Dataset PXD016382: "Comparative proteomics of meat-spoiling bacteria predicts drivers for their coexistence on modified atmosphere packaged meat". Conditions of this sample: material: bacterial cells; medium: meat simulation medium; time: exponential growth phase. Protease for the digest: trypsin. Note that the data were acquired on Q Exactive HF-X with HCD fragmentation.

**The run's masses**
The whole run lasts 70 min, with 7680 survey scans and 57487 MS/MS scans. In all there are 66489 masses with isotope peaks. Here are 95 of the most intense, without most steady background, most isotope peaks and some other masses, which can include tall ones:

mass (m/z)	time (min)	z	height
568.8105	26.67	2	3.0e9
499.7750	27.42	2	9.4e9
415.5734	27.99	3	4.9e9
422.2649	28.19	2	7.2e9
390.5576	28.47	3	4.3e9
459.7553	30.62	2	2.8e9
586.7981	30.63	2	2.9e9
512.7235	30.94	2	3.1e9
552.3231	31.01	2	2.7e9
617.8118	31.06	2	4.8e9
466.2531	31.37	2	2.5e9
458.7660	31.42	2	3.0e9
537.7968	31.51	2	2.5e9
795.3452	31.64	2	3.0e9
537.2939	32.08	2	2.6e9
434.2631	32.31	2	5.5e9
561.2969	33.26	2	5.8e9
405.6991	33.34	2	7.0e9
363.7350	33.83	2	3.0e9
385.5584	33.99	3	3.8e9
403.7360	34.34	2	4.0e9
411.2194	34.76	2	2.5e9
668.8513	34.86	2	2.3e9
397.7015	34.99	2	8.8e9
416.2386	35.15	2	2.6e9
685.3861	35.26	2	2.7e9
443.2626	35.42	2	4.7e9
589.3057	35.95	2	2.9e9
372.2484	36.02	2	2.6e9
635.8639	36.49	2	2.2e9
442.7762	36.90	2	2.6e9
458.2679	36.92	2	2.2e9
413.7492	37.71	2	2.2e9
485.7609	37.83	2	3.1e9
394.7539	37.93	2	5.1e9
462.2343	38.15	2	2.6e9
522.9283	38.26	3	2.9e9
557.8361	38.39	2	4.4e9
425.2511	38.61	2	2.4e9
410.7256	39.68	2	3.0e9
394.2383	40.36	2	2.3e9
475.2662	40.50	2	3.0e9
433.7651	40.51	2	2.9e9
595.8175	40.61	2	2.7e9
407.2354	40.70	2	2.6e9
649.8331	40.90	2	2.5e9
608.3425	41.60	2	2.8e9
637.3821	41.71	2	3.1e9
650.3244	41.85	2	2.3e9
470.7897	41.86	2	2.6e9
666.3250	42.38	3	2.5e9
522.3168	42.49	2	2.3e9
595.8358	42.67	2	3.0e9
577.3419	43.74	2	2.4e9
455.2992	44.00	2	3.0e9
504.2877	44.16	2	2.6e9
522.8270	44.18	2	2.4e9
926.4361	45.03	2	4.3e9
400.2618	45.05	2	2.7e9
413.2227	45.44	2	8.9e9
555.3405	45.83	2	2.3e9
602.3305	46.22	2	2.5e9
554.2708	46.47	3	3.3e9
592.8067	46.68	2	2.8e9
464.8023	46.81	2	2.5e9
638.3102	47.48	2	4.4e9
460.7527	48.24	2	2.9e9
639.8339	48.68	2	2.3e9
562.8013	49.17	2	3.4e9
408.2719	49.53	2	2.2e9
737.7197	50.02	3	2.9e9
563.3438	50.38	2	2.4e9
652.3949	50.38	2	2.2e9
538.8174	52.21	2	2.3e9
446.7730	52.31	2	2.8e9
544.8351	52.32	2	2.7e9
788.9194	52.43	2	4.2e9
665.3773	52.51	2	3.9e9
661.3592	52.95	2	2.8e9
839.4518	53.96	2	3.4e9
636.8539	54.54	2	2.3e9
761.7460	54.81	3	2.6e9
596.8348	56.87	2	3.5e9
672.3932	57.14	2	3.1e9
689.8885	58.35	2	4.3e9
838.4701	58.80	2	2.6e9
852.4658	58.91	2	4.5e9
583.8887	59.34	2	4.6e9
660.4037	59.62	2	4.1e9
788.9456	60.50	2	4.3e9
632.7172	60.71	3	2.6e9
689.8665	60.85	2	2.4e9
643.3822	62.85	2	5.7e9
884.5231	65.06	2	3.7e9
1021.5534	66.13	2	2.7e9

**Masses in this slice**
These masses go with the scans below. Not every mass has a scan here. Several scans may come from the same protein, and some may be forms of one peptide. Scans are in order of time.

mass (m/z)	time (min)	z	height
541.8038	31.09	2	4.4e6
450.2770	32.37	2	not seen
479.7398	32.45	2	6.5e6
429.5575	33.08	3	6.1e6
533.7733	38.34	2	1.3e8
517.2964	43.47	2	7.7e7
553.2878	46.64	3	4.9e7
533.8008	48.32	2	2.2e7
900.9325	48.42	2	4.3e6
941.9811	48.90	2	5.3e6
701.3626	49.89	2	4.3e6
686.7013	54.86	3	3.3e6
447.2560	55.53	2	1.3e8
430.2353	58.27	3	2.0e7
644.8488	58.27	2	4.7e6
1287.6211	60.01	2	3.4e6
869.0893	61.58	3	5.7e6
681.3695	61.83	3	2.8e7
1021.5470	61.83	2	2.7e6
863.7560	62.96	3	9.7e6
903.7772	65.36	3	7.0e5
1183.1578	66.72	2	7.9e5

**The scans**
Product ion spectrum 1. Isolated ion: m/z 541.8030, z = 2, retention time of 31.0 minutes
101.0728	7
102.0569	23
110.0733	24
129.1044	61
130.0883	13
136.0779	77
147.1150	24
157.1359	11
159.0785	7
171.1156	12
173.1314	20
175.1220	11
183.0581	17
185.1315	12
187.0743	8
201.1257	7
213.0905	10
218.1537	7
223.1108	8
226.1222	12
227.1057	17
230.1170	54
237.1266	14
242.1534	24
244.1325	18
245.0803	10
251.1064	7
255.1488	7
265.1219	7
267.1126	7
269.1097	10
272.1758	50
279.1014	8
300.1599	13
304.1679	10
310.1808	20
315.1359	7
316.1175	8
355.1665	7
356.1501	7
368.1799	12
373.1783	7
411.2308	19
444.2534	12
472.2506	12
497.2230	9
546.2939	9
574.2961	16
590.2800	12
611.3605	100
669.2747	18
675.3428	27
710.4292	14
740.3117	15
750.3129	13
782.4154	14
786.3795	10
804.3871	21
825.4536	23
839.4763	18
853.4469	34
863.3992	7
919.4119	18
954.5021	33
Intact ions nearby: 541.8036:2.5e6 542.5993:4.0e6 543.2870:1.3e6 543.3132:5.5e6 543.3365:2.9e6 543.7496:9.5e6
Candidates:
- KDEVPIEPR, probability 99%
From: Citrate synthase (citZ, A0A1D2KCE5)
Labelled peaks: 611.36 is y5, 272.18 is y2, 954.50 is y8, 102.06 is immonium E, 411.23 is y7-H2O^2, 244.13 is b2, 839.48 is y7, 227.11 is b2-NH3, 710.43 is y6, 472.25 is b4, 444.25 is a4, 226.12 is b2-H2O, 175.12 is y1, 355.17 is b3-H2O, 373.18 is b3, 356.15 is b3-NH3, 255.15 is y2-NH3

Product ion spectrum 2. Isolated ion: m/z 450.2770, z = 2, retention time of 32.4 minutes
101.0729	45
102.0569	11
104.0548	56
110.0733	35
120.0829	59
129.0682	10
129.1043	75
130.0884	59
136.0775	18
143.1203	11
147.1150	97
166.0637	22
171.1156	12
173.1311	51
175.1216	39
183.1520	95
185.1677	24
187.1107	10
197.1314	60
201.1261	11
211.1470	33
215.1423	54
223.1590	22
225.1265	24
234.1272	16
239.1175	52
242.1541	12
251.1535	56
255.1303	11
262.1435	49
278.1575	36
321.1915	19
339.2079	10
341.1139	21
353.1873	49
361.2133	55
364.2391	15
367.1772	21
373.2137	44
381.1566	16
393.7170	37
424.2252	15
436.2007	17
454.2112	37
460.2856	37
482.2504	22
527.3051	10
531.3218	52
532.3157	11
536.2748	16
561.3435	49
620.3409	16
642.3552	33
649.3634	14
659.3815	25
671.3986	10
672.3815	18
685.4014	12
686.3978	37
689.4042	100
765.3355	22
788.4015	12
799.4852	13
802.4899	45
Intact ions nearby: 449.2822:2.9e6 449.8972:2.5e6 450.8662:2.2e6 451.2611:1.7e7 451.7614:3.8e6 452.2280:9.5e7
Candidates:
- PLQTTIAR, probability 99%
From: Segregation and condensation protein A (scpA, A0A1D2KAI0)
Labelled peaks: 689.40 is y6, 183.15 is a2, 561.34 is y5, 802.49 is y7, 101.07 is immonium Q, 175.12 is y1, 211.15 is b2, 672.38 is y6-NH3, 339.21 is b3, 671.40 is y6-H2O

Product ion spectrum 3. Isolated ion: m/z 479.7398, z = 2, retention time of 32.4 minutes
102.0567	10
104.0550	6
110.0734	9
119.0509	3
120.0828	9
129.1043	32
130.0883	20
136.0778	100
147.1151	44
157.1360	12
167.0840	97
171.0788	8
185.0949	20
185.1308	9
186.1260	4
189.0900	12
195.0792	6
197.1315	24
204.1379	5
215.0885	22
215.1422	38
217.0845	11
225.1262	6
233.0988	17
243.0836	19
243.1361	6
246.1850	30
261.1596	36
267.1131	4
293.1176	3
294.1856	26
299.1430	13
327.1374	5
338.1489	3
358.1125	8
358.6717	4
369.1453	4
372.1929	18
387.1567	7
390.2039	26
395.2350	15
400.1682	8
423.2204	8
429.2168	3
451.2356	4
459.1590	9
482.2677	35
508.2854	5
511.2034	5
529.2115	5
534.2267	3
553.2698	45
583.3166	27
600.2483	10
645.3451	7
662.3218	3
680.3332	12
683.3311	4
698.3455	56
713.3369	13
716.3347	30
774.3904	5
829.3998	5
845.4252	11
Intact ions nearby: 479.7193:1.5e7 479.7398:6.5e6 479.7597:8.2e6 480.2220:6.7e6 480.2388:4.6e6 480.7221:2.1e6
Candidates:
- ELYYEGGK, probability 90%
From: Uncharacterized protein (ypiA, A0A2X0QDF5)
Labelled peaks: 136.08 is immonium Y, 553.27 is y5, 147.12 is y1, 215.14 is a2, 261.16 is y3, 129.10 is y1-H2O, 716.33 is y6, 390.20 is y4, 130.09 is y1-NH3, 372.19 is y4-H2O, 102.06 is a1, 225.13 is b2-H2O, 243.14 is b2, 204.14 is y2, 358.67 is y6^2, 186.13 is y2-H2O
Another precursor seems to contribute: IAEHFDVK, charge 2, m/z 479.76; its peaks: 185.13 is b2, 246.19 is y2, 451.24 is b4, 508.29 is y4, 645.35 is y5, 713.34 is b6, 774.39 is y6, 845.43 is y7

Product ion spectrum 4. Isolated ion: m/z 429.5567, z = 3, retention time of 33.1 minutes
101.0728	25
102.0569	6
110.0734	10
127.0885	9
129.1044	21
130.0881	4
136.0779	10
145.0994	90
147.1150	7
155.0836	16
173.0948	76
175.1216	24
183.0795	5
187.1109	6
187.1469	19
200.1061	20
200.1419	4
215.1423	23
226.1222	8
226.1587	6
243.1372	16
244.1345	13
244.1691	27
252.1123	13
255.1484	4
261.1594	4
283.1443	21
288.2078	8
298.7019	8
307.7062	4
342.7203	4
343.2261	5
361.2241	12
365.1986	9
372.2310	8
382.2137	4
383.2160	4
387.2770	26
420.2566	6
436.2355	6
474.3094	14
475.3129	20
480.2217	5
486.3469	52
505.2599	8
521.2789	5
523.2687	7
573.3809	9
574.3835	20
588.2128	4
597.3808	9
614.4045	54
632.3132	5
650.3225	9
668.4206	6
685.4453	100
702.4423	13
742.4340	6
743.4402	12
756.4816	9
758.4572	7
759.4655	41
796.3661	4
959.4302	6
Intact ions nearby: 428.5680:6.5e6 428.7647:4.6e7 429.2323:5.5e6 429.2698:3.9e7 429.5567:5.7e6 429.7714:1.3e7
Candidates:
- LTIYDGHDPQK, probability 85%
- LTIYDGHDQPK, probability 5%
From: Putative exopolyphosphatase, Ppx (BTBSAS_90033, A0A1D2K261)
Labelled peaks under the best match: 101.07 is immonium Q, 215.14 is b2, 129.10 is y1-H2O, 187.15 is a2, 244.13 is y4^2, 110.07 is immonium H, 136.08 is immonium Y, 372.23 is y3, 147.12 is y1, 959.43 is y8, 480.22 is y8^2, 130.09 is y1-NH3, 796.37 is y7
Another precursor seems to contribute: TAAQVVIR, charge 2, m/z 429.27; its peaks: 173.09 is b2, 175.12 is y1, 288.21 is y2, 387.28 is y3, 486.35 is y4, 614.40 is y5, 685.45 is y6, 756.48 is y7

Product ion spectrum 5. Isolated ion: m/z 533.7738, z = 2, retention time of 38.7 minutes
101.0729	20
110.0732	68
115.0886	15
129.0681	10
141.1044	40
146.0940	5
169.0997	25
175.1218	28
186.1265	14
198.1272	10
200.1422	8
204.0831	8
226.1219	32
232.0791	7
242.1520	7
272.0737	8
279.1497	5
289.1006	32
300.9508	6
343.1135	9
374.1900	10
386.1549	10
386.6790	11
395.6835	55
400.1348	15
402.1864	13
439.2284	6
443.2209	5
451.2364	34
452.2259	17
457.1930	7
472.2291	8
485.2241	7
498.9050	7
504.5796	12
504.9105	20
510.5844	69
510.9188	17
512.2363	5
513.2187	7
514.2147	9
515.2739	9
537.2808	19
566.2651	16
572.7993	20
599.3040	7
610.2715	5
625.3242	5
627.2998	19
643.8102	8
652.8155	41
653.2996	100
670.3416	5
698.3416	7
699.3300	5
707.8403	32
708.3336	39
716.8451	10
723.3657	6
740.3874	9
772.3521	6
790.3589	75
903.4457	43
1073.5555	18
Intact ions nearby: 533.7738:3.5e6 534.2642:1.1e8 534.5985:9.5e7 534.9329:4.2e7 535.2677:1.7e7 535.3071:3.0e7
Candidates:
- NVEAYLDNK via the M+1 peak, probability 35%
- none of these, probability 65%
From: Citrate synthase (citZ, A0A1D2KCE5), if the peptide is right
Labelled peaks: 186.13 is a2, 723.37 is y6

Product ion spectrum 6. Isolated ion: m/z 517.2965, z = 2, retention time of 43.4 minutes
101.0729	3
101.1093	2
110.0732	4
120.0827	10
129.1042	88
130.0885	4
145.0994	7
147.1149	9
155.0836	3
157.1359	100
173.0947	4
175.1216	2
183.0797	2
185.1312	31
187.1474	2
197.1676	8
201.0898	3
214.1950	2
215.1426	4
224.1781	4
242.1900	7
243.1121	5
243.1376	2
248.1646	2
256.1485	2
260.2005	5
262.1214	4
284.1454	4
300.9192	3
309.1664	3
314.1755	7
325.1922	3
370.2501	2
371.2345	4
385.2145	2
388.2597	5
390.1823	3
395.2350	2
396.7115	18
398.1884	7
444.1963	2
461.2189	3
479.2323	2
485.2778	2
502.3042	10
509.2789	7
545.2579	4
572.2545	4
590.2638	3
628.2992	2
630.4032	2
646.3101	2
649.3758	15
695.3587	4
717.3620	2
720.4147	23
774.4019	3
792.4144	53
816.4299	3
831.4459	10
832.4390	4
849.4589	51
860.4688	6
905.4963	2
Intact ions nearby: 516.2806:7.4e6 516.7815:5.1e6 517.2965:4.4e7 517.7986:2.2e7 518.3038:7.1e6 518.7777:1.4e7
Candidates:
- AIEAFNQLK, probability 99%
From: Uncharacterized protein (ypiA, A0A2X0QDF5)
Labelled peaks: 157.14 is a2, 129.10 is y1-H2O, 849.46 is y7, 185.13 is b2, 720.41 is y6, 649.38 is y5, 502.30 is y4, 831.45 is y7-H2O, 120.08 is immonium F, 147.11 is y1, 314.18 is b3, 242.19 is y2-H2O, 260.20 is y2, 388.26 is y3, 243.11 is int. NQ, 173.09 is int. EA-CO, 832.44 is y7-NH3, 130.09 is y1-NH3, 262.12 is int. FN, 215.14 is int. IE-CO, 371.23 is y3-NH3, 390.18 is int. FNQ, 461.22 is int. AFNQ, 325.19 is y5^2, 101.07 is immonium Q, 201.09 is int. EA, 485.28 is y4-NH3, 243.14 is int. IE, 370.25 is y3-H2O, 183.08 is int. EA-H2O, 101.11 is immonium K, 385.21 is b4

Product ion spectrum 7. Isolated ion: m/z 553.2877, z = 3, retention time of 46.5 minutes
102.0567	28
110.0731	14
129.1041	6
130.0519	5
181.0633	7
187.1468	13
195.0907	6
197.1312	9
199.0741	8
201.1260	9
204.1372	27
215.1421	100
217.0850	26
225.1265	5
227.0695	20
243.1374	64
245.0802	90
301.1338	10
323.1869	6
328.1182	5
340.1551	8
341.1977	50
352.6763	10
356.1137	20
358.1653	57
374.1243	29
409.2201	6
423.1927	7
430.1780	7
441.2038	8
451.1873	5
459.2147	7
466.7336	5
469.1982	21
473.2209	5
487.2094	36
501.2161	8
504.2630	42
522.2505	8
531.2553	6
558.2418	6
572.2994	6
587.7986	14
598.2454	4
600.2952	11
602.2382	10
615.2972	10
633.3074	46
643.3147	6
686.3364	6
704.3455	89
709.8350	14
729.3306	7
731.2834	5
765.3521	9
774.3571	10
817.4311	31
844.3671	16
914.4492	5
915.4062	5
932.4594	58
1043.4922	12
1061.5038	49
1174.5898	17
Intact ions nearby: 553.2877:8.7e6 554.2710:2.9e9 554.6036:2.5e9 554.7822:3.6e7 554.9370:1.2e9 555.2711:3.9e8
Candidates: not identified

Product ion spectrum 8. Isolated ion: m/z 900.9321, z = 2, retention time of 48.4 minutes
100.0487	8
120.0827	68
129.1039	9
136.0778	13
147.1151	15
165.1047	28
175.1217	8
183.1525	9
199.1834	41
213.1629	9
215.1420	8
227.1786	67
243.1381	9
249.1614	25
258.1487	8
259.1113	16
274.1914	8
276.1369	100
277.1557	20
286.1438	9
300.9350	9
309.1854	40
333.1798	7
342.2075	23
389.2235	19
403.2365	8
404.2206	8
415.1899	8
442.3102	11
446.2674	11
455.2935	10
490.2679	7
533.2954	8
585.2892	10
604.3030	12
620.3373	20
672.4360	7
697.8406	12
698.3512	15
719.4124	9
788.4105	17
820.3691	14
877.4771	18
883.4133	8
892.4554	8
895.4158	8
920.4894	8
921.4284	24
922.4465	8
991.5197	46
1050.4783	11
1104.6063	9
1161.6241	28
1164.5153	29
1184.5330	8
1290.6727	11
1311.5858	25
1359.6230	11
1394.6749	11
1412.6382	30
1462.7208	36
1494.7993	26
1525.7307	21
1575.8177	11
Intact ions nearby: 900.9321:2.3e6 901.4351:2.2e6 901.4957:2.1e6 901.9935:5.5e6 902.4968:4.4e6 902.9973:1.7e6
Candidates:
- FQLTFNETSEAEQEK, probability 99%
From: Ribonucleoside-diphosphate reductase subunit beta (CNY62_10780, A0A291KHW6)
Labelled peaks: 276.14 is b2, 120.08 is immonium F, 1412.64 is y12, 1164.52 is y10, 1311.59 is y11, 921.43 is y8, 1525.73 is y13, 389.22 is b3, 259.11 is b2-NH3, 147.12 is y1, 820.37 is y7, 604.30 is y5, 1050.48 is y9, 129.10 is y1-H2O, 258.15 is y2-H2O, 404.22 is y3, 490.27 is b4
Another precursor seems to contribute: ILIGDEGINGTVSGTVEK, charge 2, m/z 901.49; its peaks: 227.18 is b2, 620.34 is y6, 877.48 is y9, 991.52 is y10, 1104.61 is y11, 1161.62 is y12, 1290.67 is y13, 1462.72 is y15, 1575.82 is y16

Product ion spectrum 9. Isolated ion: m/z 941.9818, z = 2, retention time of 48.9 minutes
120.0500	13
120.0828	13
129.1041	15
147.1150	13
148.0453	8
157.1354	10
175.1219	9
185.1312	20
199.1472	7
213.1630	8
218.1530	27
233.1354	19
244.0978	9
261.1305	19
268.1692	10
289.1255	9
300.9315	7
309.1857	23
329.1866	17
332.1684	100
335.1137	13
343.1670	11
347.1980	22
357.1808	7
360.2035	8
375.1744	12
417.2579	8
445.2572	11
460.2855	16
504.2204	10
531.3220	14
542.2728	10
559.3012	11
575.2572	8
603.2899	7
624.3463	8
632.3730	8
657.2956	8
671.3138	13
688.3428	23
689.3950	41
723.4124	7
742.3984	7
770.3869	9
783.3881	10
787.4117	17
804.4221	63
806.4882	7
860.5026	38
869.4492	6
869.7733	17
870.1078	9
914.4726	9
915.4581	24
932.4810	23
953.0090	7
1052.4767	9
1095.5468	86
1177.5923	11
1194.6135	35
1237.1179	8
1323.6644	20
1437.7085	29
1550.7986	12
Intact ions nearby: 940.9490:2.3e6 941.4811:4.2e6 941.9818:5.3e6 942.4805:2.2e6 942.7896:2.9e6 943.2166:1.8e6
Candidates:
- ALM(ox)INEVYQN(deam)GTALEAK via the M+1 peak, probability 90%
From: Ribonucleoside-diphosphate reductase subunit beta (CNY62_10780, A0A291KHW6)
Labelled peaks: 332.17 is b3, 1095.55 is y10, 804.42 is y8, 689.40 is y7, 1194.61 is y11, 1437.71 is y13, 218.15 is y2, 915.46 is y9-NH3, 688.34 is b6, 932.48 is y9, 347.20 is y3, 185.13 is b2, 1323.66 is y12, 233.14 is int. LM(ox)-CO, 261.13 is int. LM(ox), 329.19 is y3-H2O, 787.41 is b7, 460.29 is y4, 129.10 is y1-H2O, 531.32 is y5, 147.12 is y1, 671.31 is b6-NH3, 375.17 is int. M(ox)IN, 1550.80 is y14, 1177.59 is y11-NH3, 445.26 is b4, 343.17 is int. NEV, 559.30 is b5, 268.17 is b3-CH4SO, 157.14 is a2, 504.22 is int. M(ox)INE, 542.27 is b5-NH3, 770.39 is b7-NH3, 914.47 is y9-H2O, 244.10 is int. NE, 417.26 is a4, 632.37 is y6, 624.35 is b6-CH4SO, 723.41 is b7-CH4SO, 357.18 is int. INE

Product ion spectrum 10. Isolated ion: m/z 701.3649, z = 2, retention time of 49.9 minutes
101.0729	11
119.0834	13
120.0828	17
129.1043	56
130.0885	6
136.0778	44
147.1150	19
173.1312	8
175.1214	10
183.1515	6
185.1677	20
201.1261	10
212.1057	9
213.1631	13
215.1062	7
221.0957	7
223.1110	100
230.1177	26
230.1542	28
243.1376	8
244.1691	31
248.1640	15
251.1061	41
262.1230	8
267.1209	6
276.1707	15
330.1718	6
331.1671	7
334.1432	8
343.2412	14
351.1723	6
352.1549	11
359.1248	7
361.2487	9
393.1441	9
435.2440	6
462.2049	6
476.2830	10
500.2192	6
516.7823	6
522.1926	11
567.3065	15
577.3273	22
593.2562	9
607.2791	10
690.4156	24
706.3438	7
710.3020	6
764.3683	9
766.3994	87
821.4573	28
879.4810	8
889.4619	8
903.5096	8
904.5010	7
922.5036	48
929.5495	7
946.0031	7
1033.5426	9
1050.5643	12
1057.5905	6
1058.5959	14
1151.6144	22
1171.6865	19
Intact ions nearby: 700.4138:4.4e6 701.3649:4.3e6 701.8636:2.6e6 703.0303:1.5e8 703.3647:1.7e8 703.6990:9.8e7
Candidates:
- SYTQTMLTDITK, probability 90%
From: Putative regulator of WalRK (walI, A0A1D2K426)
Labelled peaks: 223.11 is a2, 129.10 is y1-H2O, 922.50 is y8, 136.08 is immonium Y, 251.11 is b2, 230.15 is y2-H2O, 821.46 is y7, 230.12 is int. TQ, 690.42 is y6, 1151.61 is y10, 577.33 is y5, 147.12 is y1, 248.16 is y2, 567.31 is y10-H2O^2, 343.24 is y3-H2O, 1050.56 is y9, 352.15 is b3, 101.07 is immonium Q, 476.28 is y4, 1033.54 is y9-NH3, 212.11 is int. TQ-H2O, 361.25 is y3, 334.14 is b3-H2O, 904.50 is y8-H2O, 331.17 is int. TQT, 462.20 is b4-H2O, 516.78 is y9-H2O^2, 130.09 is y1-NH3, 330.17 is int. LTD

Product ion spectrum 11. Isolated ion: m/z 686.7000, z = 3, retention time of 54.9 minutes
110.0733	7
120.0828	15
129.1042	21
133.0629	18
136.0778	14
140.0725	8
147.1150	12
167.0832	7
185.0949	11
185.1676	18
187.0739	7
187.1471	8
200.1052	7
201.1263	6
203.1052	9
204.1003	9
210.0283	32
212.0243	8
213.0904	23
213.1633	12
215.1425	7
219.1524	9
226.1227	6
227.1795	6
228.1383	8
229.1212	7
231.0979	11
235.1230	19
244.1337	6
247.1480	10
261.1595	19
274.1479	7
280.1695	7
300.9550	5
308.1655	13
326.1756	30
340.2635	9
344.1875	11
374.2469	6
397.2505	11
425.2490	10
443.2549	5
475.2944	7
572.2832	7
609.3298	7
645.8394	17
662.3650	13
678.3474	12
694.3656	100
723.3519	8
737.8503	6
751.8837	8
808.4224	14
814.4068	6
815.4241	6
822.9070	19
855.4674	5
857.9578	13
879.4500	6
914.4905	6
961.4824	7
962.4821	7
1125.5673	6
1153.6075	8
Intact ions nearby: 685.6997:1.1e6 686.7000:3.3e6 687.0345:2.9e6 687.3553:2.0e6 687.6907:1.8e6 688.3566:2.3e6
Candidates:
- ETLVLDPHFM(ox)EAALTLNK, probability 99%
From: Uncharacterized protein (ypiA, A0A2X0QDF5)
Labelled peaks: 694.37 is y12^2, 326.18 is b3-H2O, 213.09 is b2-H2O, 129.10 is y1-H2O, 235.12 is int. PH, 261.16 is y2, 185.17 is int. LV-CO, 645.84 is y11^2, 120.08 is immonium F, 808.42 is y14^2, 857.96 is y15^2, 662.37 is y12-CH4SO^2, 213.16 is int. LV, 147.12 is y1, 344.19 is b3, 231.10 is b2, 425.25 is b4-H2O, 203.11 is a2, 751.88 is y13^2, 228.14 is int. LN, 187.15 is int. TL-CO, 1153.61 is y10, 110.07 is immonium H, 215.14 is int. TL, 475.29 is y4, 229.12 is int. LD, 374.25 is y3, 201.13 is int. LD-CO, 244.13 is y2-NH3, 443.25 is b4

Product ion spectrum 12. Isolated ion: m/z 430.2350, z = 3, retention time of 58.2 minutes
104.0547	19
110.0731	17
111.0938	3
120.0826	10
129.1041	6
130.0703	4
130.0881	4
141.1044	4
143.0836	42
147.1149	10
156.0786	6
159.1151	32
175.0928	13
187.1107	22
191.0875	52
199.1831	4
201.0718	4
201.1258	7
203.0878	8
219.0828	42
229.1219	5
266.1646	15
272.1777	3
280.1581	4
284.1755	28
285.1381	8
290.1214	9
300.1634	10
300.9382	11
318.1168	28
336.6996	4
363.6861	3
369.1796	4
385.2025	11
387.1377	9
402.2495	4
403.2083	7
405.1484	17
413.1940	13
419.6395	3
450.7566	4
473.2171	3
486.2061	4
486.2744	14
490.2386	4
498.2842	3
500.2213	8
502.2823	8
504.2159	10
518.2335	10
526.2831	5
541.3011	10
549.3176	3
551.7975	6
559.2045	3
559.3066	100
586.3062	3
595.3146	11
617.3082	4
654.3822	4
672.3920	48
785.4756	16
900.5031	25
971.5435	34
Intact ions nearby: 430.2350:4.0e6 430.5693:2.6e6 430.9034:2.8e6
Candidates:
- VSMADLLGAFHK, probability 99%
From: Segregation and condensation protein A (scpA, A0A1D2KAI0)
Labelled peaks: 559.31 is y5, 191.09 is int. SM-CO, 672.39 is y6, 219.08 is int. SM, 971.54 is y9, 159.12 is a2, 284.18 is y2, 318.12 is int. MAD, 900.50 is y8, 187.11 is b2, 104.05 is immonium M, 110.07 is immonium H, 405.15 is int. SMAD, 785.48 is y7, 266.16 is y2-H2O, 486.27 is y9^2, 175.09 is int. MA-CO, 595.31 is y11^2, 147.11 is y1, 120.08 is immonium F, 504.22 is b5, 290.12 is int. SMA, 203.09 is int. MA, 285.14 is int. FH, 502.28 is y4, 201.13 is int. DL-CO, 551.80 is y10^2, 129.10 is y1-H2O, 229.12 is int. DL, 617.31 is b6, 130.09 is y1-NH3, 336.70 is y6^2, 486.21 is b5-H2O, 201.07 is int. SM-H2O, 280.16 is y5^2, 450.76 is y8^2, 586.31 is y11-H2O^2

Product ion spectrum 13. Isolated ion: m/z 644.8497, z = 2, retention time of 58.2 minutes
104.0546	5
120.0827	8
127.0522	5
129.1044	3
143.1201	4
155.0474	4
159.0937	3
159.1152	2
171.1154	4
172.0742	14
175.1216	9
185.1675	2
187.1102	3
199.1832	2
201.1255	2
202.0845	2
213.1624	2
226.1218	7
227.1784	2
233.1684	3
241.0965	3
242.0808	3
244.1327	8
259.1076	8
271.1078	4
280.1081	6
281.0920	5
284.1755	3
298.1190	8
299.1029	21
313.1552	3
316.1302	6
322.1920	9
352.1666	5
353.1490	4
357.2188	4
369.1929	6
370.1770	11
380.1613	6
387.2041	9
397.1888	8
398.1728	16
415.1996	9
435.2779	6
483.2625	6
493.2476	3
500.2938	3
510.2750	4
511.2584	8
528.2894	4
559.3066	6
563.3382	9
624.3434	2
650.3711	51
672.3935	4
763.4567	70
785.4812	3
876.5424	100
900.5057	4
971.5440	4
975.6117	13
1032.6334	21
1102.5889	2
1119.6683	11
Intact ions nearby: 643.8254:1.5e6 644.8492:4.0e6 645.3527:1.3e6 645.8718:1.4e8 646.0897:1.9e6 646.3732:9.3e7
Same neutral mass as scan 12, in a different charge state and at about the same time. Shared peaks include scan 12's b2, y2, y5, y6, y7, y8 and y9.
Candidates:
- VSMADLLGAFHK, probability 90%
From: Segregation and condensation protein A (scpA, A0A1D2KAI0)
Labelled peaks: 120.08 is immonium F, 559.31 is y5, 104.05 is immonium M, 971.54 is y9, 672.39 is y6, 900.51 is y8, 187.11 is b2, 129.10 is y1-H2O, 284.18 is y2, 785.48 is y7, 1102.59 is y10, 159.12 is a2

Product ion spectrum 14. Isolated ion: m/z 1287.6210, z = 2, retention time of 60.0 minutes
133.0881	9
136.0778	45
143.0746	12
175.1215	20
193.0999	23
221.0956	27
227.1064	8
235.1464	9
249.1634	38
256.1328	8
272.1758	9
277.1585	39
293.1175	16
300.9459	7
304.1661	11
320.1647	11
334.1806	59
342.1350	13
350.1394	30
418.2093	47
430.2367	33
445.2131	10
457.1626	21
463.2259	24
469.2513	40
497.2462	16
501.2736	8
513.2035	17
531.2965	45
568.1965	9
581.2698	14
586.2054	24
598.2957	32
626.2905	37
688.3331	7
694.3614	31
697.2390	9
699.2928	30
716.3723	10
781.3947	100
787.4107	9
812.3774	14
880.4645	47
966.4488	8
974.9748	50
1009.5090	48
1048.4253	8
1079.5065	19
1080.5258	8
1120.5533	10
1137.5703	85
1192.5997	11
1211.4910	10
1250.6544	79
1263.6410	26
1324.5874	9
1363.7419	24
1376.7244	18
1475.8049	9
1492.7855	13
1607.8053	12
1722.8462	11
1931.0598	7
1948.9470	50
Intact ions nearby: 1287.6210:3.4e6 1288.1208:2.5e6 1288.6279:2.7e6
Candidates:
- YLGYEPEDDEIIQEVSYLNER, probability 99%
From: Uncharacterized protein (ypiA, A0A2X0QDF5)
Labelled peaks: 781.39 is y6, 1137.57 is y9, 1250.65 is y10, 334.18 is b3, 1948.95 is y16, 974.97 is y16^2, 1009.51 is y8, 880.46 is y7, 418.21 is y3, 136.08 is immonium Y, 531.30 is y4, 469.25 is a4, 277.16 is b2, 249.16 is a2, 626.29 is b5, 598.30 is a5, 694.36 is y5, 699.29 is int. PEDDEI, 350.14 is int. GYE, 221.10 is int. GY, 1363.74 is y11, 463.23 is int. LGYE, 586.21 is int. PEDDE, 193.10 is int. GY-CO, 457.16 is int. PEDD, 175.12 is y1, 497.25 is b4, 293.12 is int. YE, 1492.79 is y12, 342.14 is int. PED, 1607.81 is y13, 1722.85 is y14, 304.17 is y2, 1211.49 is b10, 1324.59 is b11, 227.11 is int. EP

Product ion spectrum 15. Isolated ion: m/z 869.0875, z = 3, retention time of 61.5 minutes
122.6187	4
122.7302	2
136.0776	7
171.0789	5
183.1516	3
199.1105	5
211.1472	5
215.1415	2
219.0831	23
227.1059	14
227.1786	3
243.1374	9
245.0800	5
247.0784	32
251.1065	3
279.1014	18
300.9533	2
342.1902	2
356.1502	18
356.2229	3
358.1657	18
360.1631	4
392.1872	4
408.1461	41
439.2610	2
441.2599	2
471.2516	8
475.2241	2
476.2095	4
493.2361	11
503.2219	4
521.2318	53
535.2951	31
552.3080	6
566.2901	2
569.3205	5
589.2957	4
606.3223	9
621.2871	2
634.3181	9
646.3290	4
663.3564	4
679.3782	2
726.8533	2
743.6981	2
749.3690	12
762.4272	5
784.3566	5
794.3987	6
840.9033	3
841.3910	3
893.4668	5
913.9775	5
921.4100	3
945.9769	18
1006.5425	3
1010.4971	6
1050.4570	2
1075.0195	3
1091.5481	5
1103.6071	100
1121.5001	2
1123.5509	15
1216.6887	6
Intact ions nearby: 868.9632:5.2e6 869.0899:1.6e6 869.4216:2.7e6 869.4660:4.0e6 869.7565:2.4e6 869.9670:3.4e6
Candidates:
- DMLPEEPIIDFALAEHYNQM(ox)GR, probability 99%
From: Uncharacterized protein (ypiA, A0A2X0QDF5)
Labelled peaks: 247.08 is b2, 219.08 is a2, 356.15 is int. PEE, 945.98 is y16^2, 1123.55 is y19^2, 749.37 is y19^3, 136.08 is immonium Y, 1010.50 is y17^2, 784.36 is y13^2, 913.98 is y16-CH4SO^2, 1091.55 is y19-CH4SO^2, 360.16 is b3, 921.41 is y7, 840.90 is y14^2, 1075.02 is y18^2, 1050.46 is y8, 566.29 is int. PEEPI, 1121.50 is y9, 439.26 is int. PIID, 621.29 is y5, 679.38 is int. PEEPII, 342.19 is int. MLP, 726.85 is y12^2

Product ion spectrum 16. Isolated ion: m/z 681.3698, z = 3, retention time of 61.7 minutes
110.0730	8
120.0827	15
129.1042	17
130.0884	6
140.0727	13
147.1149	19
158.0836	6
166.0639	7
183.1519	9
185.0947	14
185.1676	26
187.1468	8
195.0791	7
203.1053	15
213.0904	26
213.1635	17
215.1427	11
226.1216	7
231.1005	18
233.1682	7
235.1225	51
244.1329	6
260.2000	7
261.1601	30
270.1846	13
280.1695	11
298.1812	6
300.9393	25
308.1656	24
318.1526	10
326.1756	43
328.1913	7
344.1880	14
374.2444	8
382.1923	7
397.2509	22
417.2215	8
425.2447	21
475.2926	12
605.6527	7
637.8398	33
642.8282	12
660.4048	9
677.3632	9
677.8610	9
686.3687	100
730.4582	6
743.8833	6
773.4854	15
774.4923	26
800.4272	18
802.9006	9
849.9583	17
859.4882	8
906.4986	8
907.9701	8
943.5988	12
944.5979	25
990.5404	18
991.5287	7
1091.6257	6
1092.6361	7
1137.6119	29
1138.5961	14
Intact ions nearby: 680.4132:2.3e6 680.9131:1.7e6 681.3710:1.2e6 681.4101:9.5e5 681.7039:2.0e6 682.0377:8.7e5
Against scan 11, this peptide measures about 15.99 Da lighter. Recurring here: that scan's b2, b3, y1, y2, y3 and y4. Shifted by that mass, divided by the ion's charge: scan 11's y10 to 1137.61, y11^2 to 637.84, y12^2 to 686.37, y13^2 to 743.88, y14^2 to 800.43.
Candidates:
- ETLVLDPHFMEAALTLNK, probability 99%
From: Uncharacterized protein (ypiA, A0A2X0QDF5)
Labelled peaks: 686.37 is y12^2, 235.12 is int. PH, 326.18 is b3-H2O, 637.84 is y11^2, 261.16 is y2, 1137.61 is y10, 185.17 is int. LV-CO, 213.09 is b2-H2O, 425.24 is b4-H2O, 147.11 is y1, 800.43 is y14^2, 231.10 is b2, 990.54 is y9, 213.16 is int. LV, 129.10 is y1-H2O, 849.96 is y15^2, 203.11 is a2, 120.08 is immonium F, 344.19 is b3, 475.29 is y4, 215.14 is int. TL, 677.36 is y12-H2O^2, 677.86 is y12-NH3^2, 859.49 is y8, 374.24 is y3, 187.15 is int. TL-CO, 906.50 is y16^2, 110.07 is immonium H, 382.19 is int. PHF, 328.19 is int. VLD, 130.09 is y1-NH3, 730.46 is y7, 244.13 is y2-NH3, 743.88 is y13^2
Another precursor seems to contribute: VGLM(ox)GIIADTILK, charge 2, m/z 680.41; its peaks: 260.20 is y2, 270.18 is b3, 417.22 is b4, 660.40 is y6, 773.49 is y7, 943.60 is y9

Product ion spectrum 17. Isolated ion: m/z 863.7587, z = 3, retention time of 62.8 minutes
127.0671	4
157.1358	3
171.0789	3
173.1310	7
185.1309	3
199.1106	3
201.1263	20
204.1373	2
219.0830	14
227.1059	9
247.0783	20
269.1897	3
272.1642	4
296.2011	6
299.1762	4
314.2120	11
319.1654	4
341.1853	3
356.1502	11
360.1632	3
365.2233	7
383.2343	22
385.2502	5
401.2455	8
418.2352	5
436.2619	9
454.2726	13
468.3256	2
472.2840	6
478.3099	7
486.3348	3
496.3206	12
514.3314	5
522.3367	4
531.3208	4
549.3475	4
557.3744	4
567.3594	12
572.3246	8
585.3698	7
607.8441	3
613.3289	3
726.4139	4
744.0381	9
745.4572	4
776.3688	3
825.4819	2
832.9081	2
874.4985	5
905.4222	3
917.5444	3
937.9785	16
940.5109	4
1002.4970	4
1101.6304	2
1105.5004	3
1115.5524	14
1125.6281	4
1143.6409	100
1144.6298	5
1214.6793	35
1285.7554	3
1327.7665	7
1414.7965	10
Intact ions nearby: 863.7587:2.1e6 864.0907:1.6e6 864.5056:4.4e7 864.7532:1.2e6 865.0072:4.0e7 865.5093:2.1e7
Against scan 15, the neutral mass is about 15.99 Da lighter. The peaks in common include that scan's b2 and b3. Shifted by that mass, divided by the ion's charge: that scan's y7 to 905.42, y9 to 1105.50, y13^2 to 776.37, y14^2 to 832.91, y16^2 to 937.98.
Candidates:
- DMLPEEPIIDFALAEHYNQMGR, probability 90%
From: Uncharacterized protein (ypiA, A0A2X0QDF5)
Labelled peaks: 247.08 is b2, 937.98 is y16^2, 1115.55 is y19^2, 219.08 is a2, 744.04 is y19^3, 1002.50 is y17^2, 905.42 is y7, 776.37 is y13^2, 1105.50 is y9, 360.16 is b3, 832.91 is y14^2
Another precursor seems to contribute: SLLSLAPETATLIVDGK, charge 2, m/z 864.51; its peaks: 201.13 is b2, 204.14 is y2, 314.21 is b3, 319.17 is y3, 401.25 is b4, 418.24 is y4, 514.33 is b5, 531.32 is y5, 585.37 is b6, 745.46 is y7, 917.54 is y9, 1143.64 is y11, 1214.68 is y12, 1327.77 is y13, 1414.80 is y14

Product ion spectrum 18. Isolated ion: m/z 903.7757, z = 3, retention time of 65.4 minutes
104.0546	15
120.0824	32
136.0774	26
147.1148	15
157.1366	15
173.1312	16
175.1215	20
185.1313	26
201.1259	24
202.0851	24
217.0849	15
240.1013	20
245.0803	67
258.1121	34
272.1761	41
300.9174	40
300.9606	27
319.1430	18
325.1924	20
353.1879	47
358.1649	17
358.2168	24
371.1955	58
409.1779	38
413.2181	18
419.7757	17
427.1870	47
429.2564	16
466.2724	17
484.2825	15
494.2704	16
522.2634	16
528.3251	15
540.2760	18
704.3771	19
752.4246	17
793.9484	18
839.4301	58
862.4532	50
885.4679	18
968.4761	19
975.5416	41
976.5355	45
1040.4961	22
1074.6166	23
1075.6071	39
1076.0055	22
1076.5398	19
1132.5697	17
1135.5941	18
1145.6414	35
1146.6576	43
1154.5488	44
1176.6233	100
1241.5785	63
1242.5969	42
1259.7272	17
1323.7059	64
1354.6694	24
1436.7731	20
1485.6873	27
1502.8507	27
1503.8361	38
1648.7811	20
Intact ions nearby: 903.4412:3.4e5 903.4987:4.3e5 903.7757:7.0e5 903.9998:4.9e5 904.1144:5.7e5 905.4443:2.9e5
Candidates:
- EDLSLAGNFLYMLSGEEPSELHEK via the M+1 peak, probability 99%
From: Citrate synthase (citZ, A0A1D2KCE5)
Labelled peaks: 245.08 is b2, 1241.58 is y11, 839.43 is y7, 427.19 is b4-H2O, 1154.55 is y10, 120.08 is immonium F, 1485.69 is y13, 136.08 is immonium Y, 1354.67 is y12, 1040.50 is y18^2, 1076.01 is y19^2, 1648.78 is y14, 968.48 is y8, 413.22 is y3, 540.28 is b5-H2O, 319.14 is int. GNF, 358.16 is b3, 1132.57 is y20^2, 147.11 is y1, 104.05 is immonium M, 217.08 is a2

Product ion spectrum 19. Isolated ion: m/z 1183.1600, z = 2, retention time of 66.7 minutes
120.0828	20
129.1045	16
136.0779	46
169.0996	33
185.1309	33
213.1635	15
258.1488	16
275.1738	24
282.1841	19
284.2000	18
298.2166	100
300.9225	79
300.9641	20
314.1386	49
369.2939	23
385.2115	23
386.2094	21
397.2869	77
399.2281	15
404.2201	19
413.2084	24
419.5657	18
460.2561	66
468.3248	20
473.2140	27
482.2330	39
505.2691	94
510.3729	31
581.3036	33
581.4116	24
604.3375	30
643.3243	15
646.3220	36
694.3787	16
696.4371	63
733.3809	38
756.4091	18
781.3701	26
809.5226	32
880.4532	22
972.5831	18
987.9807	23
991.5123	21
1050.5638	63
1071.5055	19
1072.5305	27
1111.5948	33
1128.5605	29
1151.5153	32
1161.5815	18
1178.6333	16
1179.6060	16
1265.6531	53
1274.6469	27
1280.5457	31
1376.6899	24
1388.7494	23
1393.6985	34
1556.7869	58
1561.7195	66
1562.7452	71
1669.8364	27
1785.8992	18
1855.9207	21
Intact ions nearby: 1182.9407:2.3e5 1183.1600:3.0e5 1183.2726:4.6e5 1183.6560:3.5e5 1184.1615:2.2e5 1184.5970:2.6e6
Candidates:
- ALLVLADLYQSQGLFEVTEQK, probability 99%
From: Uncharacterized protein (ypiA, A0A2X0QDF5)
Labelled peaks: 298.22 is b3, 505.27 is y4, 397.29 is b4, 696.44 is b7, 1050.56 is y9, 1556.79 is y13, 1265.65 is y11, 136.08 is immonium Y, 733.38 is y6, 1393.70 is y12, 185.13 is b2, 581.30 is y10-NH3^2, 809.52 is b8, 510.37 is b5, 604.34 is y5, 275.17 is y2, 1376.69 is y12-NH3, 581.41 is b6, 369.29 is a4, 880.45 is y7, 386.21 is y3-H2O, 1855.92 is y16, 120.08 is immonium F, 404.22 is y3, 284.20 is int. VLA, 972.58 is b9, 1161.58 is y10-NH3, 129.10 is y1-H2O, 258.15 is y2-NH3, 1178.63 is y10, 213.16 is int. LV, 399.23 is int. VLAD

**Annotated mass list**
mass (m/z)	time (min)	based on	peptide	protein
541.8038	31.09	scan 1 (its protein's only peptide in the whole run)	KDEVPIEPR	citZ (rests on one peptide)
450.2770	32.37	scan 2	PLQTTIAR	scpA
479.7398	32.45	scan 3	ELYYEGGK	ypiA
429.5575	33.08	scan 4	LTIYDGHDPQK	Putative exopolyphosphatase, Ppx (A0A1D2K261)
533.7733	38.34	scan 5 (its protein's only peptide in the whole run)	NVEAYLDNK via the M+1 peak (only a guess)	citZ, if the peptide is right (rests on one peptide)
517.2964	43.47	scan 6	AIEAFNQLK	ypiA
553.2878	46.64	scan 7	not assigned	-
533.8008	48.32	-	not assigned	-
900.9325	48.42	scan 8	FQLTFNETSEAEQEK	Ribonucleoside-diphosphate reductase subunit beta (A0A291KHW6)
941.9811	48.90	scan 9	ALM(ox)INEVYQN(deam)GTALEAK via the M+1 peak	Ribonucleoside-diphosphate reductase subunit beta (A0A291KHW6)
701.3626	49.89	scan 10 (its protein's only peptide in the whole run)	SYTQTMLTDITK	walI (rests on one peptide)
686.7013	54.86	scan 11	ETLVLDPHFM(ox)EAALTLNK	ypiA
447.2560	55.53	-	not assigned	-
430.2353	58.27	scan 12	VSMADLLGAFHK	scpA
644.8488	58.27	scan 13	VSMADLLGAFHK	scpA
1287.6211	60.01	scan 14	YLGYEPEDDEIIQEVSYLNER	ypiA
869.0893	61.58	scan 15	DMLPEEPIIDFALAEHYNQM(ox)GR	ypiA
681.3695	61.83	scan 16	ETLVLDPHFMEAALTLNK	ypiA
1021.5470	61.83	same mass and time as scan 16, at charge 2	ETLVLDPHFMEAALTLNK	ypiA
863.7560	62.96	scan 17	DMLPEEPIIDFALAEHYNQMGR	ypiA
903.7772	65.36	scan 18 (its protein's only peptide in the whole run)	EDLSLAGNFLYMLSGEEPSELHEK via the M+1 peak	citZ (rests on one peptide)
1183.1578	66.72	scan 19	ALLVLADLYQSQGLFEVTEQK	ypiA

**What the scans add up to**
- Scans 1 and 18: 2 peptides of Citrate synthase (citZ, A0A1D2KCE5). These scans cover residues 140-172 of its 372 residues. Scan 5 may belong here too.
- Scans 2, 12 and 13: 2 peptides of Segregation and condensation protein A (scpA, A0A1D2KAI0). These scans cover residues 147-158 and 168-175 of its 247 residues.
- Scans 3, 6, 11, 14, 15, 16, 17 and 19: 6 peptides of Uncharacterized protein (ypiA, A0A2X0QDF5). These scans cover residues 105-125, 131-152, 226-234, 276-283, 300-317 and 404-424 of its 425 residues.
- Scans 8 and 9: 2 peptides of Ribonucleoside-diphosphate reductase subunit beta (CNY62_10780, A0A291KHW6). These scans cover residues 164-180 and 232-246 of its 347 residues.